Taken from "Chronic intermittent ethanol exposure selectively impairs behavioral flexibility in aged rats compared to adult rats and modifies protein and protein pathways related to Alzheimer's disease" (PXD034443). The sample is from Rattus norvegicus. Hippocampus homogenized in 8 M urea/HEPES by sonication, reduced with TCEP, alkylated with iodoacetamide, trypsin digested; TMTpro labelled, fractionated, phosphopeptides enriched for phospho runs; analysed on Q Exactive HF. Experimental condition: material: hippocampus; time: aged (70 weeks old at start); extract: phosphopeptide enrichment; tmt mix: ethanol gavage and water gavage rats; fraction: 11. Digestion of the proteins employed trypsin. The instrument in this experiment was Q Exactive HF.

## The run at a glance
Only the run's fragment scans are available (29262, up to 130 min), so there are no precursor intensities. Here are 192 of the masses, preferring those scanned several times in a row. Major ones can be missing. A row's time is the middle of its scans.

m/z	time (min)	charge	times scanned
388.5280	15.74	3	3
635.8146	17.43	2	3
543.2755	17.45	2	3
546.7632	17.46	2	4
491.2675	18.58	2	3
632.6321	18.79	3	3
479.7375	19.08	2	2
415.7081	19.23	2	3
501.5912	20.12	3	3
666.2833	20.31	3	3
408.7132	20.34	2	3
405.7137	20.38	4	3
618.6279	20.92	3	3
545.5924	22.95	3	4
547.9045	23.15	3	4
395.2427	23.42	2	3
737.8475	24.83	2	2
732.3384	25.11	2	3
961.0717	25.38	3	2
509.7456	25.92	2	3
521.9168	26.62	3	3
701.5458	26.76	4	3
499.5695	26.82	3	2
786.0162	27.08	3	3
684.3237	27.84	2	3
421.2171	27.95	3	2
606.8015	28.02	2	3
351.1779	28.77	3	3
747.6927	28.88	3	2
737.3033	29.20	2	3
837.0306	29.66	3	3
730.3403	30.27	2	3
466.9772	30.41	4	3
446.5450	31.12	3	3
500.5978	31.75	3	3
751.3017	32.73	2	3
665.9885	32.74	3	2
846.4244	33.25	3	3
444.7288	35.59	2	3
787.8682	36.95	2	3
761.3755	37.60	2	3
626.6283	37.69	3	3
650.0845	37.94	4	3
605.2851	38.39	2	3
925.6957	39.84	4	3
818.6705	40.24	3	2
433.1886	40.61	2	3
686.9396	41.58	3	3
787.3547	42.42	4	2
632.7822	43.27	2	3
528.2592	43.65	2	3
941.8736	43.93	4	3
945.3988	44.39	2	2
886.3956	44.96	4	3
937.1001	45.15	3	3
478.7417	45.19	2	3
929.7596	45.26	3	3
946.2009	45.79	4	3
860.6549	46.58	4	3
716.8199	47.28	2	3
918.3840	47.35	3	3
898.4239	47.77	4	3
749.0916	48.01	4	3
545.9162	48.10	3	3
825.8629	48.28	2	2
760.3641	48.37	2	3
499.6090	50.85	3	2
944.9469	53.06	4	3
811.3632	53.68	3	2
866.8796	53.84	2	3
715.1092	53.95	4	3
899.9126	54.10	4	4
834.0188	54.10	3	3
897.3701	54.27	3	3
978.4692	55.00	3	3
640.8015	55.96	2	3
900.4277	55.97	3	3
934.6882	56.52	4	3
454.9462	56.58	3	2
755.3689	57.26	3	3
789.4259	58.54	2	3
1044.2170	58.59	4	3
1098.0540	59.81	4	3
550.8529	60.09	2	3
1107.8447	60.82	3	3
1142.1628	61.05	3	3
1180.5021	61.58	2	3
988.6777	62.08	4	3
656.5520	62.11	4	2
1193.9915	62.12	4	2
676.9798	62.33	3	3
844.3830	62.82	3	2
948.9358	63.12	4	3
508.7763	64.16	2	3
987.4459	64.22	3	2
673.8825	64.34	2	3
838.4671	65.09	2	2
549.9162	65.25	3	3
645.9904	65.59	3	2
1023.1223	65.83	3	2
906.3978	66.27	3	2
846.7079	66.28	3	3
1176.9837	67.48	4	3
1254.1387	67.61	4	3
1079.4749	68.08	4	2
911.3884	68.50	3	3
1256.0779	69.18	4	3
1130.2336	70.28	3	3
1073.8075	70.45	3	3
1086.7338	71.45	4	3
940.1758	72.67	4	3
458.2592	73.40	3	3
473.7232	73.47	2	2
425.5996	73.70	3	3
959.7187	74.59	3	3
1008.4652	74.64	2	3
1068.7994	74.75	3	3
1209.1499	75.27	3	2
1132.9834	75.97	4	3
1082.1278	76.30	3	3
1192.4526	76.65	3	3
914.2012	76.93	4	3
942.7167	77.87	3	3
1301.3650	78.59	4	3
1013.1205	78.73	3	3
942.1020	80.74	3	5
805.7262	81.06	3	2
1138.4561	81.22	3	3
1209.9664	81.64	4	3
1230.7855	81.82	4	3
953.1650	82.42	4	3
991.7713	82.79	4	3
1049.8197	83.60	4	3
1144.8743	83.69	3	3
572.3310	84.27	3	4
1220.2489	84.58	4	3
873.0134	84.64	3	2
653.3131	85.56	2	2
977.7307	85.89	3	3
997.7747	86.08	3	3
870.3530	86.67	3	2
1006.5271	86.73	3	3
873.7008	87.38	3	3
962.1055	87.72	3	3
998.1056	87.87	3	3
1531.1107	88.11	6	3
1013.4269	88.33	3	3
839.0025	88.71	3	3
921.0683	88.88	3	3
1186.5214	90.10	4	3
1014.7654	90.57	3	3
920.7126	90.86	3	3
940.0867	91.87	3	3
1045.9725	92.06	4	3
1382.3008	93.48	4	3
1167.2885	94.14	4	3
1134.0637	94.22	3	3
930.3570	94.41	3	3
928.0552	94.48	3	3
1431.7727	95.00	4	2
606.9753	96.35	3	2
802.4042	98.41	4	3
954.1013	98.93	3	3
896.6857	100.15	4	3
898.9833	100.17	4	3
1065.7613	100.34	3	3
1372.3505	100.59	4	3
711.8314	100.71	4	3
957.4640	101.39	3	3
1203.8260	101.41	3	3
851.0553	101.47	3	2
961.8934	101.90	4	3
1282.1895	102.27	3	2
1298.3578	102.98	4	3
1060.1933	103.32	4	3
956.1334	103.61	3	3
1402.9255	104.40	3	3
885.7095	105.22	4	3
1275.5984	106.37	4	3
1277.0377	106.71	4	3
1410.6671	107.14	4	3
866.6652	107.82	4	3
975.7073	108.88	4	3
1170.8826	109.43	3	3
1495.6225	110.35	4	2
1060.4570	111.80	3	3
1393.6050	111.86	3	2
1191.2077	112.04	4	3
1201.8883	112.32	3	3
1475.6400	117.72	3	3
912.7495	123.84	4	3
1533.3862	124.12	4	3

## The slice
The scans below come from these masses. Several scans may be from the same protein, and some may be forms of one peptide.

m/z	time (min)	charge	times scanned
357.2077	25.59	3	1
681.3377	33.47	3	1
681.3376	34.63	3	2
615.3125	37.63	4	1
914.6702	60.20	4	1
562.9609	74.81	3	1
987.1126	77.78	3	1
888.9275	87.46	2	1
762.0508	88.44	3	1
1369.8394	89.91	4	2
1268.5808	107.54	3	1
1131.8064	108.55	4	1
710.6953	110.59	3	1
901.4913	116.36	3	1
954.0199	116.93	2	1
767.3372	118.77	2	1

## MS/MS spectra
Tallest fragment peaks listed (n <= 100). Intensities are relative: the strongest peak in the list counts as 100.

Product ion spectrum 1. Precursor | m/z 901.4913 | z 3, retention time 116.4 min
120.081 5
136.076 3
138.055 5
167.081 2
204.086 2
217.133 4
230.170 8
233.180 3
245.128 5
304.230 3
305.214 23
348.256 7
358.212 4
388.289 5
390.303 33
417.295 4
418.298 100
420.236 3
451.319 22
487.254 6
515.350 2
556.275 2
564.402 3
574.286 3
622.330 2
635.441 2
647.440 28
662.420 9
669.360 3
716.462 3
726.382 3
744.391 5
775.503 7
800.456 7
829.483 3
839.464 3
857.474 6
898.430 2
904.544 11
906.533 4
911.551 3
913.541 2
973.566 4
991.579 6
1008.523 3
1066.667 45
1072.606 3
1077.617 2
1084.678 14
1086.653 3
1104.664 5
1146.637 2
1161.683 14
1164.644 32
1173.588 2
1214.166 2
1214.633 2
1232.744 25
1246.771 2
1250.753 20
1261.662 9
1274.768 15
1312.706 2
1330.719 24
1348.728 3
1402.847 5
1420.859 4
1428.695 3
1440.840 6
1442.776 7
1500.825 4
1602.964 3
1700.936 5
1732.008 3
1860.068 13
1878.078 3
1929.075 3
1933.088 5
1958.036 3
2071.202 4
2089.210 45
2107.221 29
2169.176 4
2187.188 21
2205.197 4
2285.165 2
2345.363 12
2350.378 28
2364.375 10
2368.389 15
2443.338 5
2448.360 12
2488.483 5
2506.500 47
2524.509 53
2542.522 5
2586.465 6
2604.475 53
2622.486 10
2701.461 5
Putative IDs:
- (+304.21)-IPFLESLGLPS(+79.97)PPRS(+79.97)PVK(+304.21) (confident, 99%)
From: Isoform 3 of Electrogenic sodium bicarbonate cotransporter 1 (Slc4a4, Q9JI66-3) (or a close relative)
What each peak is: imm(F) = 120.081 | tag ion = 305.214 | internal PFL = 358.212 | a1+ = 390.303 | b1+ = 418.298 | y1+ = 451.319 | internal PFLE = 487.254 | b2+ = 515.350 | internal PFLES = 574.286 | y3+ = 647.440 | b3+ = 662.420 | y4-H3PO4+ = 716.462 | b4+ = 775.503 | b5+ = 904.544 | b6-H2O+ = 973.566 | b6+ = 991.579 | y7-H3PO4+ = 1066.667 | b7-H2O+ = 1086.653 | b7+ = 1104.664 | y7-H2O+ = 1146.637 | b8+ = 1161.683 | y7+ = 1164.644 | a9+ = 1246.771 | b9+ = 1274.768 | y9-H3PO4+ = 1330.719 | y9+ = 1428.695 | b11-H3PO4+ = 1440.840 | y11-H3PO4+ = 1500.825 | y13-H3PO4+ = 1700.936 | b15-H3PO4+ = 1958.036 | y17-H3PO4+ = 2187.188 | y17+ = 2285.165

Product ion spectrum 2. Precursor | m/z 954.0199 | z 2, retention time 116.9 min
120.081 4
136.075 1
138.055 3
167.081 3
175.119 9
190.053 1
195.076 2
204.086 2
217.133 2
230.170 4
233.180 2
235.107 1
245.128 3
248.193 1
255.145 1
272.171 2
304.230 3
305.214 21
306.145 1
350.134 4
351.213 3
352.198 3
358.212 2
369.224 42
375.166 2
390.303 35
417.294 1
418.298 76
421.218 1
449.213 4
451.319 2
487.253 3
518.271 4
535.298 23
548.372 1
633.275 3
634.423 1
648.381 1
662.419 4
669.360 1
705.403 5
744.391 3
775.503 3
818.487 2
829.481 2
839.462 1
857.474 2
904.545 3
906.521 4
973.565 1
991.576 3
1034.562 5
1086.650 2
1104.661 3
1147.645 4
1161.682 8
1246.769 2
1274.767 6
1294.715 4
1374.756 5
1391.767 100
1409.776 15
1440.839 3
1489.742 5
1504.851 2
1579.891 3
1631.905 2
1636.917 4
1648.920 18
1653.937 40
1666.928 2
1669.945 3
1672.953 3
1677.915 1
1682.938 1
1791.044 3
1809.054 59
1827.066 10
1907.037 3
Relative to scan 1, the neutral mass is about 795.43 Da lighter. Shared peaks include scan 1's b1+, b3+, b4+, b5+, b6+, b7+, b8+ and b9+. Shifted by that mass: that scan's y7+ to 369.224 (y3+ here), y9+ to 633.275 (y5+ here), y17+ to 1489.742 (y13+ here).
Putative IDs:
- (+304.21)-IPFLESLGLPS(+79.97)PPR (confident, 99%)
From: Isoform 3 of Electrogenic sodium bicarbonate cotransporter 1 (Slc4a4, Q9JI66-3) (or a close relative)
What each peak is: imm(F) = 120.081 | y1+ = 175.119 | internal PF-CO = 217.133 | internal PF = 245.128 | y2-NH3+ = 255.145 | y2+ = 272.171 | tag ion = 305.214 | y3-H2O+ = 351.213 | y3-NH3+ = 352.198 | internal PFL = 358.212 | y3+ = 369.224 | a1+ = 390.303 | b1+ = 418.298 | internal PFLE = 487.253 | y5-H3PO4+ = 535.298 | y5+ = 633.275 | a3+ = 634.423 | y6-H3PO4+ = 648.381 | b3+ = 662.419 | y7-H3PO4+ = 705.403 | b4+ = 775.503 | y8-H3PO4+ = 818.487 | b5+ = 904.545 | b6-H2O+ = 973.565 | b6+ = 991.576 | y10-H3PO4+ = 1034.562 | b7-H2O+ = 1086.650 | b7+ = 1104.661 | y11-H3PO4+ = 1147.645 | b8+ = 1161.682 | a9+ = 1246.769 | b9+ = 1274.767 | y12-H3PO4+ = 1294.715 | y13-H3PO4+ = 1391.767 | b11-H3PO4+ = 1440.839 | y13+ = 1489.742 | parent+ = 1907.037

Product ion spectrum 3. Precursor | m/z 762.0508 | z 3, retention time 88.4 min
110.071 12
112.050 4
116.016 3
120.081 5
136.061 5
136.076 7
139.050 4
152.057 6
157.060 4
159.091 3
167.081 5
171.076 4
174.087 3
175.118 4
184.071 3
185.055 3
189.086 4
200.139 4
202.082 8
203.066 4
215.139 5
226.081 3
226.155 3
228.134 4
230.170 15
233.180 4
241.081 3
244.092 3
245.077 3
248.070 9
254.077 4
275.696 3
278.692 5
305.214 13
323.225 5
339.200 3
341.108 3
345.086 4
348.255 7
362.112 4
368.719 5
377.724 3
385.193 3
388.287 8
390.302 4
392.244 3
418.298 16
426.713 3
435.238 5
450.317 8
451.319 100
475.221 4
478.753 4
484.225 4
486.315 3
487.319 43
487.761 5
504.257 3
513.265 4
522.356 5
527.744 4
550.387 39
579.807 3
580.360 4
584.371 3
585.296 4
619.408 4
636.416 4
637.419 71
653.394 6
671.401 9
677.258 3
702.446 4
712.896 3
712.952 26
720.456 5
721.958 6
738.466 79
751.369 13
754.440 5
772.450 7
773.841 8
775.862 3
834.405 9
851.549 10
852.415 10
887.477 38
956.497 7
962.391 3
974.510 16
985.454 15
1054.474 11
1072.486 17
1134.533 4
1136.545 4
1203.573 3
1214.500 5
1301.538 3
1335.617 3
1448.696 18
Putative IDs:
- (+304.21)-LS(+79.97)PSTDSC(+57.02)SNLTSVK(+304.21) (confident, 99%)
From: KAT8 regulatory NSL complex subunit 1 (Kansl1, A0A8I6AJF7)
What each peak is: internal ST-H2O = 171.076 | internal SN-CO = 174.087 | internal SN-H2O = 184.071 | internal DS-H2O = 185.055 | internal ST = 189.086 | internal NL-CO = 200.139 | internal SN = 202.082 | internal DS = 203.066 | internal LT = 215.139 | internal NL = 228.134 | internal SC(+57.02) = 248.070 | y2++ = 275.696 | tag ion = 305.214 | internal C(+57.02)SN = 362.112 | a1+ = 390.302 | b1+ = 418.298 | y1+ = 451.319 | b2-H3PO4+ = 487.319 | y2+ = 550.387 | b3-H3PO4+ = 584.371 | b2+ = 585.296 | y3-H2O+ = 619.408 | y3+ = 637.419 | b4-H3PO4+ = 671.401 | y4-H2O+ = 720.456 | y4+ = 738.466 | b4-H2O+ = 751.369 | b5-H3PO4+ = 772.450 | y5+ = 851.549 | b5-H2O+ = 852.415 | b6-H3PO4+ = 887.477 | b7-H3PO4+ = 974.510 | b6+ = 985.454 | b7-H2O+ = 1054.474 | b7+ = 1072.486 | b8-H3PO4+ = 1134.533 | b8-H2O+ = 1214.500 | b9-H2O+ = 1301.538 | b10-H3PO4+ = 1335.617 | b11-H3PO4+ = 1448.696

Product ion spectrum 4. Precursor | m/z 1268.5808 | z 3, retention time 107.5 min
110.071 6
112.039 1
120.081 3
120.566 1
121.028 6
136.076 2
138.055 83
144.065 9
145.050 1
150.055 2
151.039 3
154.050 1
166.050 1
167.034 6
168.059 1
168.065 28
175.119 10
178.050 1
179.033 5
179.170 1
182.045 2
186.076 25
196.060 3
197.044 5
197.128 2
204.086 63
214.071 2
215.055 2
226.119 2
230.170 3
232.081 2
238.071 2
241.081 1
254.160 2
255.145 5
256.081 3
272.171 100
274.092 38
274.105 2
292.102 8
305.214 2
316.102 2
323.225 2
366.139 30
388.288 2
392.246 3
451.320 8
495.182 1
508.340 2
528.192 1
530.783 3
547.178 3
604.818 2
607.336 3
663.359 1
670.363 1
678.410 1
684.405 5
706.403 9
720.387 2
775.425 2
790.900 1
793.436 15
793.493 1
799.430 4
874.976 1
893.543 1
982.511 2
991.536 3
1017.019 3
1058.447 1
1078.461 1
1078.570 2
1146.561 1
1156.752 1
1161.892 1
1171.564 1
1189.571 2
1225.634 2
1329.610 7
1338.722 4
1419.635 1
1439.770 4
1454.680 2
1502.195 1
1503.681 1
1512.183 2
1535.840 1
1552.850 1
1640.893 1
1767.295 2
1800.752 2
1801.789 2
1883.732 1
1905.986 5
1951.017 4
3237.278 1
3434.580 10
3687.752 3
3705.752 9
Putative IDs:
- (+304.21)-SQSVSPTSFLTISHEGSEES(+79.97)PC(+57.02)SADDLLADPR (fairly confident, 85%)
- (+304.21)-SQSVSPTSFLTISHEGS(+79.97)EESPC(+57.02)SADDLLADPR (doubtful, 10%)
Too few site-determining ions to place the modification firmly.
From: Family with sequence similarity 117, member B (Fam117b, F1M8D5)
What each peak is under the best match: imm(H) = 110.071 | imm(F) = 120.081 | y1+ = 175.119 | y2-H2O+ = 254.160 | y2-NH3+ = 255.145 | y2+ = 272.171 | internal EGS = 274.105 | tag ion = 305.214 | b1+ = 392.246 | b3+ = 607.336 | a4+ = 678.410 | y6+ = 684.405 | b4+ = 706.403 | b5-H2O+ = 775.425 | b5+ = 793.436 | y7+ = 799.430 | b7+ = 991.536 | b17-NH3++ = 1017.019 | b8+ = 1078.570 | b9+ = 1225.634 | y12+ = 1329.610 | b10+ = 1338.722 | b11+ = 1439.770 | b12+ = 1552.850 | b15+ = 1905.986 | b30-H3PO4+ = 3434.580

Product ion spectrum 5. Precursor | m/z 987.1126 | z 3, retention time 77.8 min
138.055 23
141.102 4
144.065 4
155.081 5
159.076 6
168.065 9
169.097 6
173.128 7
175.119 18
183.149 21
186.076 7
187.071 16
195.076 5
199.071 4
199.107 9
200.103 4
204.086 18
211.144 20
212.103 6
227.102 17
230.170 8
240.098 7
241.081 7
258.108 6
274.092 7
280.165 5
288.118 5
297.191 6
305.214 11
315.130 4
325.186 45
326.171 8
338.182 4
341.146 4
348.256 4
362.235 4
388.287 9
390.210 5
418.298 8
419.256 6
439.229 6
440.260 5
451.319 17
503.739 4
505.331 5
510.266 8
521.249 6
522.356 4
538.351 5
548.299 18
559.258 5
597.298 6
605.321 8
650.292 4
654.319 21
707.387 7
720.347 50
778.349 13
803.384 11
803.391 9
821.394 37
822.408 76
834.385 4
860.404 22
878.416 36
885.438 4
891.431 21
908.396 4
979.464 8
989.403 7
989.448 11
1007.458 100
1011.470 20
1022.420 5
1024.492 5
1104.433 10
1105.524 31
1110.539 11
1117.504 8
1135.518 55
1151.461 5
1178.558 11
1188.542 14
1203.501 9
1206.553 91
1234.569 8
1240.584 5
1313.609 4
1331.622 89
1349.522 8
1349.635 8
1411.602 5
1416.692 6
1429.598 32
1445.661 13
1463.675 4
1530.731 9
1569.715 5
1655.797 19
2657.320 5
Putative IDs:
- (+304.21)-GGEGDTGEQAPLNPEVDS(+79.97)PAGSATYR (confident, 99%)
From: Protein orai-3 (Orai3, Q6AXR8)
What each peak is: internal AP-CO = 141.102 | internal TG = 159.076 | internal AP = 169.097 | y1+ = 175.119 | internal PL-CO = 183.149 | internal GE = 187.071 | internal PE-CO = 199.107 | internal QA = 200.103 | internal PL = 211.144 | internal NP = 212.103 | internal PE = 227.102 | internal EQ-H2O = 240.098 | internal EQ = 258.108 | internal TGE = 288.118 | tag ion = 305.214 | internal GEQ = 315.130 | internal PLN = 325.186 | internal PEV = 326.171 | y2+ = 338.182 | internal NPE = 341.146 | b1+ = 362.235 | b2+ = 419.256 | y3+ = 439.229 | y4+ = 510.266 | b3+ = 548.299 | y5+ = 597.298 | b4+ = 605.321 | y6+ = 654.319 | b5+ = 720.347 | b6-H2O+ = 803.384 | b6+ = 821.394 | y8+ = 822.408 | b7-H2O+ = 860.404 | b7+ = 878.416 | y9-H3PO4+ = 891.431 | a8+ = 979.464 | y9+ = 989.403 | b8-H2O+ = 989.448 | b8+ = 1007.458 | y10+ = 1104.433 | y11-H3PO4+ = 1105.524 | b9-H2O+ = 1117.504 | b9+ = 1135.518 | a10+ = 1178.558 | b10-H2O+ = 1188.542 | y11+ = 1203.501 | b10+ = 1206.553 | y12-H3PO4+ = 1234.569 | y13-H3PO4+ = 1331.622 | b12+ = 1416.692 | y13+ = 1429.598 | y14-H3PO4+ = 1445.661 | b13+ = 1530.731 | y16-H3PO4+ = 1655.797

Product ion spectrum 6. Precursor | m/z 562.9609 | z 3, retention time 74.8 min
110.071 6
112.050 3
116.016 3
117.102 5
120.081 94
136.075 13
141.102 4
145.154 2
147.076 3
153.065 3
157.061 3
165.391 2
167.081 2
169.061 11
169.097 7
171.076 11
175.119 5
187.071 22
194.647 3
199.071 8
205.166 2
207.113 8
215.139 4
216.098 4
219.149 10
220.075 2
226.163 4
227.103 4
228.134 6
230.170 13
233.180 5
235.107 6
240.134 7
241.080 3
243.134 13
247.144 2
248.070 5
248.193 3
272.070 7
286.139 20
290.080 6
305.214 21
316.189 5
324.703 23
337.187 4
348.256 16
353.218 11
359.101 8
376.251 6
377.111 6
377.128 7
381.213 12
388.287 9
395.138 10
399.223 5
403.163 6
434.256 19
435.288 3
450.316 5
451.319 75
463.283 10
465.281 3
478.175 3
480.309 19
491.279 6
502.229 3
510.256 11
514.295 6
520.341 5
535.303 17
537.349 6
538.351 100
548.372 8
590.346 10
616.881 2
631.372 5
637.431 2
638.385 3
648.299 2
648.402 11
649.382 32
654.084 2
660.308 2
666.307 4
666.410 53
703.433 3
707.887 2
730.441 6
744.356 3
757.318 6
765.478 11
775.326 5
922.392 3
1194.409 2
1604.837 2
Putative IDs:
- EGVIEC(+57.02)SFVQSK(+304.21) (confident, 99%)
From: Malate dehydrogenase, mitochondrial (Mdh2, P04636)
What each peak is: imm(F) = 120.081 | b2-H2O+ = 169.061 | b2+ = 187.071 | internal SF-CO = 207.113 | internal IE-CO = 215.139 | internal QS = 216.098 | internal FV-CO = 219.149 | internal C(+57.02)S-CO = 220.075 | y1++ = 226.163 | internal VQ = 228.134 | internal SF = 235.107 | internal IE = 243.134 | internal FV = 247.144 | internal C(+57.02)S = 248.070 | internal EC(+57.02)-H2O = 272.070 | b3+ = 286.139 | internal EC(+57.02) = 290.080 | tag ion = 305.214 | y3-H2O++ = 324.703 | internal EC(+57.02)S-H2O = 359.101 | internal EC(+57.02)S = 377.111 | internal C(+57.02)SF-H2O = 377.128 | b4-H2O+ = 381.213 | internal C(+57.02)SF = 395.138 | b4+ = 399.223 | internal IEC(+57.02) = 403.163 | y1+ = 451.319 | internal VIEC(+57.02) = 502.229 | b5-H2O+ = 510.256 | y2-H2O+ = 520.341 | y2+ = 538.351 | y3-H2O+ = 648.402 | y3-NH3+ = 649.382 | y3+ = 666.410 | b7-H2O+ = 757.318 | y4+ = 765.478 | b7+ = 775.326 | b8+ = 922.392

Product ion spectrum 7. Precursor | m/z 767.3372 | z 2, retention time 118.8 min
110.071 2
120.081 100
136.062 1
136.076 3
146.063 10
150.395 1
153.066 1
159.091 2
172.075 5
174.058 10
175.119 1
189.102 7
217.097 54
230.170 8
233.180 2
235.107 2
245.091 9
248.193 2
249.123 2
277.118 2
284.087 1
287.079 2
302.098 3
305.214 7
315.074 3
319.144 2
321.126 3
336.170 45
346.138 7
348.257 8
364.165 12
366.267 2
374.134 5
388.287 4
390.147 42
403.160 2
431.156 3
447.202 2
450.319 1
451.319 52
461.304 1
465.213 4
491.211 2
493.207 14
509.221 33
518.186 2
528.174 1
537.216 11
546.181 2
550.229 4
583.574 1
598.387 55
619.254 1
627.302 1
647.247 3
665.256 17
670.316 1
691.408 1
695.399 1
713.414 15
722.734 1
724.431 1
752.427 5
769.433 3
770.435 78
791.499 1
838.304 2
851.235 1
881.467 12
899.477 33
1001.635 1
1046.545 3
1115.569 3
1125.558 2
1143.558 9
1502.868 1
Putative IDs:
- (+42.01)-MFS(+79.97)FEGDFK(+304.21) (confident, 99%)
From: Ubiquitin-protein ligase E3C (Ube3c, D3ZHB7)
What each peak is: imm(F) = 120.081 | a1+ = 146.063 | b1+ = 174.058 | internal FE-CO = 249.123 | internal FE = 277.118 | internal EGD-H2O = 284.087 | internal FS(+79.97)-CO = 287.079 | internal EGD = 302.098 | tag ion = 305.214 | internal FS(+79.97) = 315.074 | b2+ = 321.126 | b3-H3PO4+ = 390.147 | y1+ = 451.319 | b4-H3PO4+ = 537.216 | y2+ = 598.387 | y3-H2O+ = 695.399 | y3+ = 713.414 | y4-H2O+ = 752.427 | y4+ = 770.435 | b7-H3PO4+ = 838.304 | y5-H2O+ = 881.467 | y5+ = 899.477 | y6+ = 1046.545 | y7-H3PO4+ = 1115.569

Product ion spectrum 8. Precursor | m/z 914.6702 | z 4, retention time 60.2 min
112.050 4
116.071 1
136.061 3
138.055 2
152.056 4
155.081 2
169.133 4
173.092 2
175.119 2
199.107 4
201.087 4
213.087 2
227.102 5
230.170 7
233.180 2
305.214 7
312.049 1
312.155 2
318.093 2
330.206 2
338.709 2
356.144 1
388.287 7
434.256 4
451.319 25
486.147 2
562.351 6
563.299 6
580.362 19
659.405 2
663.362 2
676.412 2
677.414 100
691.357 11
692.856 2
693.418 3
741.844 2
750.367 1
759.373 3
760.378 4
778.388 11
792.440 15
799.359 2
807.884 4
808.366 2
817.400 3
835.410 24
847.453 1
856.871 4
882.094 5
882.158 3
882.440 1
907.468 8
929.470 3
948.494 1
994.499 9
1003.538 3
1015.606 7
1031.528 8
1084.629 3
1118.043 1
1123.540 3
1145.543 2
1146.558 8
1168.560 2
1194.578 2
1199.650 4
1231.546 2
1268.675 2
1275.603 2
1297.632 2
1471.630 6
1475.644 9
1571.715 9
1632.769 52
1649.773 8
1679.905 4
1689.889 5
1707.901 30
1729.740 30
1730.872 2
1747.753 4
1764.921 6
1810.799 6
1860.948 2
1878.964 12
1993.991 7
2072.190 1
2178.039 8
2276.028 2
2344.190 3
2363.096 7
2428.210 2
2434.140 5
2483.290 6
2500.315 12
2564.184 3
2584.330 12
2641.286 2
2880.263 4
Putative IDs:
- (+304.21)-EEQSGPVDEK(+304.21)GNDS(+79.97)DGEAESDDPEK(+304.21) (confident, 99%)
From: Vacuolar protein sorting 4 homolog B (Vps4b, A0ABK0L781)
What each peak is: internal GP = 155.081 | internal EA-CO = 173.092 | internal PE-CO = 199.107 | internal EA = 201.087 | internal DP = 213.087 | internal PE = 227.102 | tag ion = 305.214 | internal PVD = 312.155 | internal SDD = 318.093 | y3-H2O++ = 330.206 | b1+ = 434.256 | y1+ = 451.319 | y2-H2O+ = 562.351 | b2+ = 563.299 | y2+ = 580.362 | y3-H2O+ = 659.405 | a3+ = 663.362 | y3+ = 677.414 | b3+ = 691.357 | b4-H2O+ = 760.378 | b4+ = 778.388 | y4+ = 792.440 | b5-H2O+ = 817.400 | b5+ = 835.410 | y5+ = 907.468 | y6+ = 994.499 | a7+ = 1003.538 | b7+ = 1031.528 | b16-H3PO4++ = 1118.043 | y7+ = 1123.540 | b8+ = 1146.558 | y8+ = 1194.578 | b17++ = 1231.546 | b9+ = 1275.603 | a10+ = 1679.905 | b10-H2O+ = 1689.889 | b10+ = 1707.901 | b11+ = 1764.921 | b12-H2O+ = 1860.948 | b12+ = 1878.964 | b13+ = 1993.991 | b15-H3PO4+ = 2178.039 | b15+ = 2276.028 | b19-H3PO4+ = 2564.184

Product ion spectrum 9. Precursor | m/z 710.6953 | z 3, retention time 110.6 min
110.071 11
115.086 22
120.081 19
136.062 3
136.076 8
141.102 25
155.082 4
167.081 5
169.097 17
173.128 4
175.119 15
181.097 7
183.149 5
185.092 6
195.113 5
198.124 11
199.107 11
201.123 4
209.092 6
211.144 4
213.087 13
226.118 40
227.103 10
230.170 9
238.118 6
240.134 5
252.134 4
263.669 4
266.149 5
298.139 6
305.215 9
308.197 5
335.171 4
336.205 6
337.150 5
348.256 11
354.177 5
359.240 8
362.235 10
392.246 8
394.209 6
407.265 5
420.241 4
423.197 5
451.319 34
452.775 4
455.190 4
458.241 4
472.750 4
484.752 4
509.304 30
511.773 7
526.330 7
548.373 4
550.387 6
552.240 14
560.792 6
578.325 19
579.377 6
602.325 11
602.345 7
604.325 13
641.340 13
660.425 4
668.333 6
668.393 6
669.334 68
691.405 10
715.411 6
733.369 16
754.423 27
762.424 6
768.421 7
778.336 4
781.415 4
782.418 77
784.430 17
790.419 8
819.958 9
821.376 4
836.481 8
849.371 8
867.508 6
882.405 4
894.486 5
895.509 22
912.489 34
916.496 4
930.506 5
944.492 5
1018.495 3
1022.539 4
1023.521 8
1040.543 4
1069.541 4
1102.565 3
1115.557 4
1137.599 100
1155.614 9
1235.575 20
Putative IDs:
- (+304.21)-GFC(+57.02)LIPQQS(+79.97)INEAIR (confident, 99%)
From: Glutamate receptor 1 (Gria1, P19490)
What each peak is: imm(F) = 120.081 | y1+ = 175.119 | internal IP-CO = 183.149 | internal PQ-CO = 198.124 | internal IP = 211.144 | internal PQ = 226.118 | tag ion = 305.215 | internal PQQ = 354.177 | y3+ = 359.240 | b1+ = 362.235 | b2+ = 509.304 | y5+ = 602.325 | a3+ = 641.340 | b3+ = 669.334 | y6+ = 715.411 | a4+ = 754.423 | b4+ = 782.418 | y7-H3PO4+ = 784.430 | a5+ = 867.508 | y7+ = 882.405 | b5+ = 895.509 | y8-H3PO4+ = 912.489 | y9-H3PO4+ = 1040.543 | y10-H3PO4+ = 1137.599 | y10+ = 1235.575

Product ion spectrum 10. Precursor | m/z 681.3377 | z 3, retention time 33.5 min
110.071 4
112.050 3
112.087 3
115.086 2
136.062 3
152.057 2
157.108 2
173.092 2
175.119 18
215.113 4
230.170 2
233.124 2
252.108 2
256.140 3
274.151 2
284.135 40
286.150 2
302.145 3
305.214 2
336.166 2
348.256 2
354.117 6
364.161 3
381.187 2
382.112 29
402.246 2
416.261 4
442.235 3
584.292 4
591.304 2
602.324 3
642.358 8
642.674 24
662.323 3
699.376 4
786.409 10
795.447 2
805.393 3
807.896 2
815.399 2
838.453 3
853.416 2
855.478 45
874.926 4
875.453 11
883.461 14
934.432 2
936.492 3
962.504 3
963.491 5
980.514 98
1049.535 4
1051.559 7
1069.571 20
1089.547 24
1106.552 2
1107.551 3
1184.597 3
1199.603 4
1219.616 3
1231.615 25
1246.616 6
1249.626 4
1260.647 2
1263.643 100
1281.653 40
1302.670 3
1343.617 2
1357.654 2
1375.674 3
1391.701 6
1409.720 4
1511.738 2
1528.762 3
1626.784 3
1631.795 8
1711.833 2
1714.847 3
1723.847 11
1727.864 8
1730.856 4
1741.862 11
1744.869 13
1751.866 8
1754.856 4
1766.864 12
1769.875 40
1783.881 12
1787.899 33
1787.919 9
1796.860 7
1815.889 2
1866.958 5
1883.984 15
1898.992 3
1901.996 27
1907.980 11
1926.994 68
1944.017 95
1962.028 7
Putative IDs:
- (+304.21)-TES(+79.97)RDVDGRPEIQR (tentative, 55%)
- (+304.21)-T(+79.97)ESRDVDGRPEIQR (tentative, 45%)
Too few site-determining ions to place the modification firmly.
From: CKLF-like MARVEL transmembrane domain containing 4 (Cmtm4, A0ABK0L8K2)
What each peak is under the best match: imm(R-NH3) = 112.087 | y1-H2O+ = 157.108 | y1+ = 175.119 | y2-NH3+ = 286.150 | tag ion = 305.214 | y3+ = 416.261 | y10-NH3++ = 584.292 | y5+ = 642.358 | y7-NH3+ = 838.453 | y7+ = 855.478 | b5-H3PO4+ = 875.453 | y9-H2O+ = 1051.559 | y9+ = 1069.571 | b7-H3PO4+ = 1089.547 | y10+ = 1184.597 | b9-H3PO4+ = 1302.670 | y12-H3PO4+ = 1409.720 | b11-H3PO4+ = 1528.762

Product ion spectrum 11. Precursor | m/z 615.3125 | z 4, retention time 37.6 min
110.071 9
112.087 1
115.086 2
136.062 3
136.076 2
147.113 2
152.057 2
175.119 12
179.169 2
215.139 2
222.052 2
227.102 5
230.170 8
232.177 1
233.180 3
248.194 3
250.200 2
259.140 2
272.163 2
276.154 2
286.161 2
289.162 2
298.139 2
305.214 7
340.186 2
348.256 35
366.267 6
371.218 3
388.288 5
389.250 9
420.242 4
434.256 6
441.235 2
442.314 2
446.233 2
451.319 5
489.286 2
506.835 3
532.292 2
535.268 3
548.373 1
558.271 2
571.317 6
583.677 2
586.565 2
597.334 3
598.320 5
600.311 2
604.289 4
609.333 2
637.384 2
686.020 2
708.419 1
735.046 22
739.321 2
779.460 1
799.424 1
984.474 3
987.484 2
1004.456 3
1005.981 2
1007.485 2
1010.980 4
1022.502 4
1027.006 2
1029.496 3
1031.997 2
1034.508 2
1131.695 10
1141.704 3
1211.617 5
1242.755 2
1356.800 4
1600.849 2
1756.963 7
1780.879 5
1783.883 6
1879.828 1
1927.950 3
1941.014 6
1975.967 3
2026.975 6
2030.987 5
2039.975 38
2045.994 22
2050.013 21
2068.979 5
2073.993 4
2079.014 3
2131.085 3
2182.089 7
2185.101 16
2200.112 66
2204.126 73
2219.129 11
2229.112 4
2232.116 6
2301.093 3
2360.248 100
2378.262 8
Putative IDs:
- (+304.21)-DDS(+79.97)ERDNTEEK(+304.21)K(+304.21) (fairly confident, 90%)
From: WW domain-binding protein 11 (Wbp11, Q5PQQ2)
What each peak is: imm(R-NH3) = 112.087 | tag ion = 305.214 | b1+ = 420.242 | y2++ = 442.314 | y1+ = 451.319 | y3++ = 506.835 | b2+ = 535.268 | b3-H3PO4+ = 604.289 | b10-H3PO4++ = 739.321 | b11++ = 1004.456 | y4+ = 1141.704 | y5+ = 1242.755 | y6+ = 1356.800 | y9+ = 1756.963 | y11-H3PO4+ = 1941.014

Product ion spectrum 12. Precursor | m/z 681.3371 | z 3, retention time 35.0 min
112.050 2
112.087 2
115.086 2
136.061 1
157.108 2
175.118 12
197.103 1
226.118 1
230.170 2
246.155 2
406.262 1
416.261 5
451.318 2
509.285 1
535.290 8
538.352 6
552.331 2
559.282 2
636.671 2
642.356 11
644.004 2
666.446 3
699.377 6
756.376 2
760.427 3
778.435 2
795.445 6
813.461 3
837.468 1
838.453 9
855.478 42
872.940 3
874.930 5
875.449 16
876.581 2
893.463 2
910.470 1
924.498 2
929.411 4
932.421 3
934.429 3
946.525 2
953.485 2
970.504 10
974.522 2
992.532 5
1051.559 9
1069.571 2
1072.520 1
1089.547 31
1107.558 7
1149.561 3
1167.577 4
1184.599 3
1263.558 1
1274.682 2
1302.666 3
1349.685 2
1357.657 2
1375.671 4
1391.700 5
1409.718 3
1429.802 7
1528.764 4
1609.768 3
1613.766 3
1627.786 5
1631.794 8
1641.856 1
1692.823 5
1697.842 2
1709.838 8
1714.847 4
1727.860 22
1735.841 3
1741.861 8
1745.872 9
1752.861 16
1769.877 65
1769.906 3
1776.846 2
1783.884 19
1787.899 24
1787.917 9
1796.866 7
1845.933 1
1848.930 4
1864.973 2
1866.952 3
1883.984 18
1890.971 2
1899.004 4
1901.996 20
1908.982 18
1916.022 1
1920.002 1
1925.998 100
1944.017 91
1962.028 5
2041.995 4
Putative IDs:
- (+304.21)-TES(+79.97)RDVDGRPEIQR (fairly confident, 95%)
From: CKLF-like MARVEL transmembrane domain containing 4 (Cmtm4, A0ABK0L8K2)
What each peak is: imm(R-NH3) = 112.087 | y1-H2O+ = 157.108 | y1+ = 175.118 | b1+ = 406.262 | y3+ = 416.261 | y9++ = 535.290 | y5+ = 642.356 | b4-H3PO4+ = 760.427 | y7-H2O+ = 837.468 | y7-NH3+ = 838.453 | y7+ = 855.478 | b5-H3PO4+ = 875.449 | y8-NH3+ = 953.485 | y8+ = 970.504 | b6-H3PO4+ = 974.522 | y9-H2O+ = 1051.559 | y9+ = 1069.571 | b7-H3PO4+ = 1089.547 | y10-NH3+ = 1167.577 | y10+ = 1184.599 | b9-H3PO4+ = 1302.666 | y12-H3PO4+ = 1409.718 | b11-H3PO4+ = 1528.764 | b12-H3PO4+ = 1641.856 | b13-H3PO4+ = 1769.906 | parent+ = 2041.995

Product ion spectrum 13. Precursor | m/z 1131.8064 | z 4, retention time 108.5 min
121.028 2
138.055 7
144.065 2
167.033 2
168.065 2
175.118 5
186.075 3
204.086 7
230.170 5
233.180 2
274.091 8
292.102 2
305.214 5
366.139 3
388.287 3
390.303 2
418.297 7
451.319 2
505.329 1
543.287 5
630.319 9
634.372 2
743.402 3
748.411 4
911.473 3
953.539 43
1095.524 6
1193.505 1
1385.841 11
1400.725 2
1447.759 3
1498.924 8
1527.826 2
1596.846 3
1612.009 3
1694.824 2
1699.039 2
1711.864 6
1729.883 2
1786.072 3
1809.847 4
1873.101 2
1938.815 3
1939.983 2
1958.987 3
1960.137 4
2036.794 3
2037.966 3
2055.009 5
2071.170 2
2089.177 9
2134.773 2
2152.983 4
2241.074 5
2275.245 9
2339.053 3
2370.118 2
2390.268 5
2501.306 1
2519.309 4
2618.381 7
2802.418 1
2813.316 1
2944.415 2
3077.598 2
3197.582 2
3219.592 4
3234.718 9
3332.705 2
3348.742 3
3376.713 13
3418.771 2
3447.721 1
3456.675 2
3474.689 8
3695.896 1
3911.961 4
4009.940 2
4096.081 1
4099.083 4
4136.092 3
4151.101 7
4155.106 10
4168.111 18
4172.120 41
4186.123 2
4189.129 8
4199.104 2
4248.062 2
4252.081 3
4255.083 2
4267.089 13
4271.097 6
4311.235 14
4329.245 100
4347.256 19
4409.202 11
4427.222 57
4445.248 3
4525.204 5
Putative IDs:
- (+304.21)-ISENYS(+79.97)DK(+304.21)S(+79.97)DVENADESSSSILK(+304.21)PLISPAAER (confident, 99%)
From: Isoform 3 of Electrogenic sodium bicarbonate cotransporter 1 (Slc4a4, Q9JI66-3) (or a close relative)
What each peak is: y1+ = 175.118 | tag ion = 305.214 | a1+ = 390.303 | b1+ = 418.297 | b2+ = 505.329 | y5+ = 543.287 | y6+ = 630.319 | b3+ = 634.372 | y7+ = 743.402 | b4+ = 748.411 | b5+ = 911.473 | y9+ = 953.539 | b7-H3PO4+ = 1095.524 | b7+ = 1193.505 | y10+ = 1385.841 | y11+ = 1498.924 | b8-H3PO4+ = 1527.826 | y12+ = 1612.009 | b9-H3PO4+ = 1694.824 | y13+ = 1699.039 | y14+ = 1786.072 | b10-H3PO4+ = 1809.847 | y15+ = 1873.101 | y16+ = 1960.137 | b12-H3PO4+ = 2037.966 | y17-H2O+ = 2071.170 | y17+ = 2089.177 | y19+ = 2275.245 | y21-NH3+ = 2501.306 | y26-H3PO4+ = 3348.742

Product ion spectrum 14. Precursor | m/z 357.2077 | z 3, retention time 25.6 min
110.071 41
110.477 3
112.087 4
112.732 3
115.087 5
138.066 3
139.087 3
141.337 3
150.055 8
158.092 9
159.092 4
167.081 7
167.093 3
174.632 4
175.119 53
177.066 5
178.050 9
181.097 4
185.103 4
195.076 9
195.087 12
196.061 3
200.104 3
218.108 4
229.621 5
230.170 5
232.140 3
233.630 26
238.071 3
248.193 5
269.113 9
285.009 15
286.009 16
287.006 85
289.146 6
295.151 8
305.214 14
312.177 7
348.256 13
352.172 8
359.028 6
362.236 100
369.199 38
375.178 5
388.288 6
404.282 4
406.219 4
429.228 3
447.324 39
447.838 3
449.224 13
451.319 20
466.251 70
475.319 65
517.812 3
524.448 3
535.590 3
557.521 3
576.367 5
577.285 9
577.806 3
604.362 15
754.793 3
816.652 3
Putative IDs:
- (+304.21)-GLEPGHR (confident, 99%)
From: Receptor-type tyrosine-protein phosphatase S (Ptprs, Q64605)
What each peak is: imm(H) = 110.071 | imm(R-NH3) = 112.087 | y1-NH3+ = 158.092 | internal GH-CO = 167.093 | y1+ = 175.119 | y3++ = 185.103 | internal GH = 195.087 | y4++ = 233.630 | y5-H2O++ = 289.146 | y2-NH3+ = 295.151 | tag ion = 305.214 | y2+ = 312.177 | y3-NH3+ = 352.172 | b1+ = 362.236 | y3+ = 369.199 | a2+ = 447.324 | y4-NH3+ = 449.224 | y4+ = 466.251 | b2+ = 475.319 | a3+ = 576.367 | y5-H2O+ = 577.285 | b3+ = 604.362

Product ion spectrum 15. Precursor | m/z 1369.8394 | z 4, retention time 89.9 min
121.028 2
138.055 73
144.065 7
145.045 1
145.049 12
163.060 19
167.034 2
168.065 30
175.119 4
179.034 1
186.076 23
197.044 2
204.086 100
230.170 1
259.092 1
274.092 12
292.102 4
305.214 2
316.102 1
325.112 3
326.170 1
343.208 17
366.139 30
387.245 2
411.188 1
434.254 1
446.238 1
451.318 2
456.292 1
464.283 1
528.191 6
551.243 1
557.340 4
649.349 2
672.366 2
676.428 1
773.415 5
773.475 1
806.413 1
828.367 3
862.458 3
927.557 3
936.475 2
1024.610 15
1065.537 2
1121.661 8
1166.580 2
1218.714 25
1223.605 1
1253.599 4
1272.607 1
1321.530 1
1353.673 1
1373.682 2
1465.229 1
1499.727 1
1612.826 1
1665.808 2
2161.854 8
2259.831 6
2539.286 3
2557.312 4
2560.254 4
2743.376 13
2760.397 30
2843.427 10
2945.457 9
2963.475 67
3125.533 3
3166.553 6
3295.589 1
Putative IDs:
- (+304.21)-ESGANVTGFQLVNYTDTIPAR, glycosylated (about 2919 Da of glycan, composition uncertain) (fairly confident, 90%)
From: Glutamate receptor 1 (Gria1, P19490)
What each peak is: HexNAc fragment oxonium = 138.055 | HexNAc fragment oxonium = 144.065 | HexNAc-2H2O oxonium = 168.065 | y1+ = 175.119 | HexNAc-H2O oxonium = 186.076 | HexNAc oxonium = 204.086 | NeuAc-H2O oxonium = 274.092 | NeuAc oxonium = 292.102 | tag ion = 305.214 | y3+ = 343.208 | HexHexNAc oxonium = 366.139 | b1+ = 434.254 | internal GFQL = 446.238 | y4+ = 456.292 | Hex2HexNAc oxonium = 528.191 | y5+ = 557.340 | b4+ = 649.349 | y6+ = 672.366 | y7+ = 773.415 | b6+ = 862.458 | y8+ = 936.475 | Y0+ = 2557.312 | Y1+ = 2760.397 | Y2+ = 2963.475 | Y3+ = 3125.533

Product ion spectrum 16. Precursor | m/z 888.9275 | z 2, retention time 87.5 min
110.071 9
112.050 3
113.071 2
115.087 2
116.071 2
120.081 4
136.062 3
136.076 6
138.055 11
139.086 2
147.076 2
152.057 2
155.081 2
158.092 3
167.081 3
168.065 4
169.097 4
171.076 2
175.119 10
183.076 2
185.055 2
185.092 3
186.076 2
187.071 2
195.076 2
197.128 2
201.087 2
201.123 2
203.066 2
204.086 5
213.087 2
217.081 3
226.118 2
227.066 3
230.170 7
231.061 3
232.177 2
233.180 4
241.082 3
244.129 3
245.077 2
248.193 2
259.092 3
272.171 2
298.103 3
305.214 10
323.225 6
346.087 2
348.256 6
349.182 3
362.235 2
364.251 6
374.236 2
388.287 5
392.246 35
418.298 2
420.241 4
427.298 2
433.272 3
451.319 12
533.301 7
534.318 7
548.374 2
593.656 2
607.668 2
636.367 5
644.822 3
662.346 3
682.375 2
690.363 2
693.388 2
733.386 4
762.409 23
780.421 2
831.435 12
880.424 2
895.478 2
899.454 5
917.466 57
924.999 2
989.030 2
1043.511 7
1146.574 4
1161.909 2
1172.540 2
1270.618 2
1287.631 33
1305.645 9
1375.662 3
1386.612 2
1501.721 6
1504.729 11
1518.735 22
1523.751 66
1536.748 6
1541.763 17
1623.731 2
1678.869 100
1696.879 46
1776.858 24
Putative IDs:
- (+304.21)-SPFGS(+79.97)PSAEALSSR (confident, 98%)
From: GRB2 associated regulator of MAPK1 subtype 1 (Garem1, A0A8I6AHF4)
What each peak is: imm(F) = 120.081 | y1-NH3+ = 158.092 | y1+ = 175.119 | tag ion = 305.214 | y3+ = 349.182 | a1+ = 364.251 | b1+ = 392.246 | y5+ = 533.301 | b3+ = 636.367 | y6+ = 662.346 | b4+ = 693.388 | y7+ = 733.386 | b5-H3PO4+ = 762.409 | y9-H2O+ = 899.454 | y9+ = 917.466 | y11-H3PO4+ = 1043.511 | b9-H3PO4+ = 1146.574 | y13-H3PO4+ = 1287.631

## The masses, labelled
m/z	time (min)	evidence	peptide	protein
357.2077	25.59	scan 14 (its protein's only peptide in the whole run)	(+304.21)-GLEPGHR	Ptprs (rests on one peptide)
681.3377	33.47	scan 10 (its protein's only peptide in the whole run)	(+304.21)-TES(+79.97)RDVDGRPEIQR (site uncertain)	Cmtm4 (rests on one peptide)
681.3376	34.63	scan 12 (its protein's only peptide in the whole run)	(+304.21)-TES(+79.97)RDVDGRPEIQR	Cmtm4 (rests on one peptide)
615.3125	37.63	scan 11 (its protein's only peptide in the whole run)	(+304.21)-DDS(+79.97)ERDNTEEK(+304.21)K(+304.21)	Wbp11 (rests on one peptide)
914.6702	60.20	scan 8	(+304.21)-EEQSGPVDEK(+304.21)GNDS(+79.97)DGEAESDDPEK(+304.21)	Vps4b
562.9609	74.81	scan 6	EGVIEC(+57.02)SFVQSK(+304.21)	Mdh2
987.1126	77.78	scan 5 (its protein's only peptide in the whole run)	(+304.21)-GGEGDTGEQAPLNPEVDS(+79.97)PAGSATYR	Orai3 (rests on one peptide)
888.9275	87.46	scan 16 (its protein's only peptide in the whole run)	(+304.21)-SPFGS(+79.97)PSAEALSSR	Garem1 (rests on one peptide)
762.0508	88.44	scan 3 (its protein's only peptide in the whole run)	(+304.21)-LS(+79.97)PSTDSC(+57.02)SNLTSVK(+304.21)	Kansl1 (rests on one peptide)
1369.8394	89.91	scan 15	(+304.21)-ESGANVTGFQLVNYTDTIPAR plus an N-glycan near 2919 Da; its composition is open	Gria1
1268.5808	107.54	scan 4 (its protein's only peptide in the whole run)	(+304.21)-SQSVSPTSFLTISHEGSEES(+79.97)PC(+57.02)SADDLLADPR (site uncertain)	Fam117b (rests on one peptide)
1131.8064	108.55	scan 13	(+304.21)-ISENYS(+79.97)DK(+304.21)S(+79.97)DVENADESSSSILK(+304.21)PLISPAAER	Slc4a4 (or a close relative)
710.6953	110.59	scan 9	(+304.21)-GFC(+57.02)LIPQQS(+79.97)INEAIR	Gria1
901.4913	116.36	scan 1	(+304.21)-IPFLESLGLPS(+79.97)PPRS(+79.97)PVK(+304.21)	Slc4a4 (or a close relative)
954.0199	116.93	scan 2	(+304.21)-IPFLESLGLPS(+79.97)PPR	Slc4a4 (or a close relative)
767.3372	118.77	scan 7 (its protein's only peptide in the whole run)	(+42.01)-MFS(+79.97)FEGDFK(+304.21)	Ube3c (rests on one peptide)

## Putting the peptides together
- Scans 1, 2 and 13: 3 peptides of Isoform 3 of Electrogenic sodium bicarbonate cotransporter 1 (Slc4a4, Q9JI66-3). These scans cover residues 60-91 and 1050-1067 of its 1094 residues. Each could also come from a close relative.
- Scans 9 and 15: 2 peptides of Glutamate receptor 1 (Gria1, P19490). These scans cover residues 245-265 and 841-855 of its 907 residues.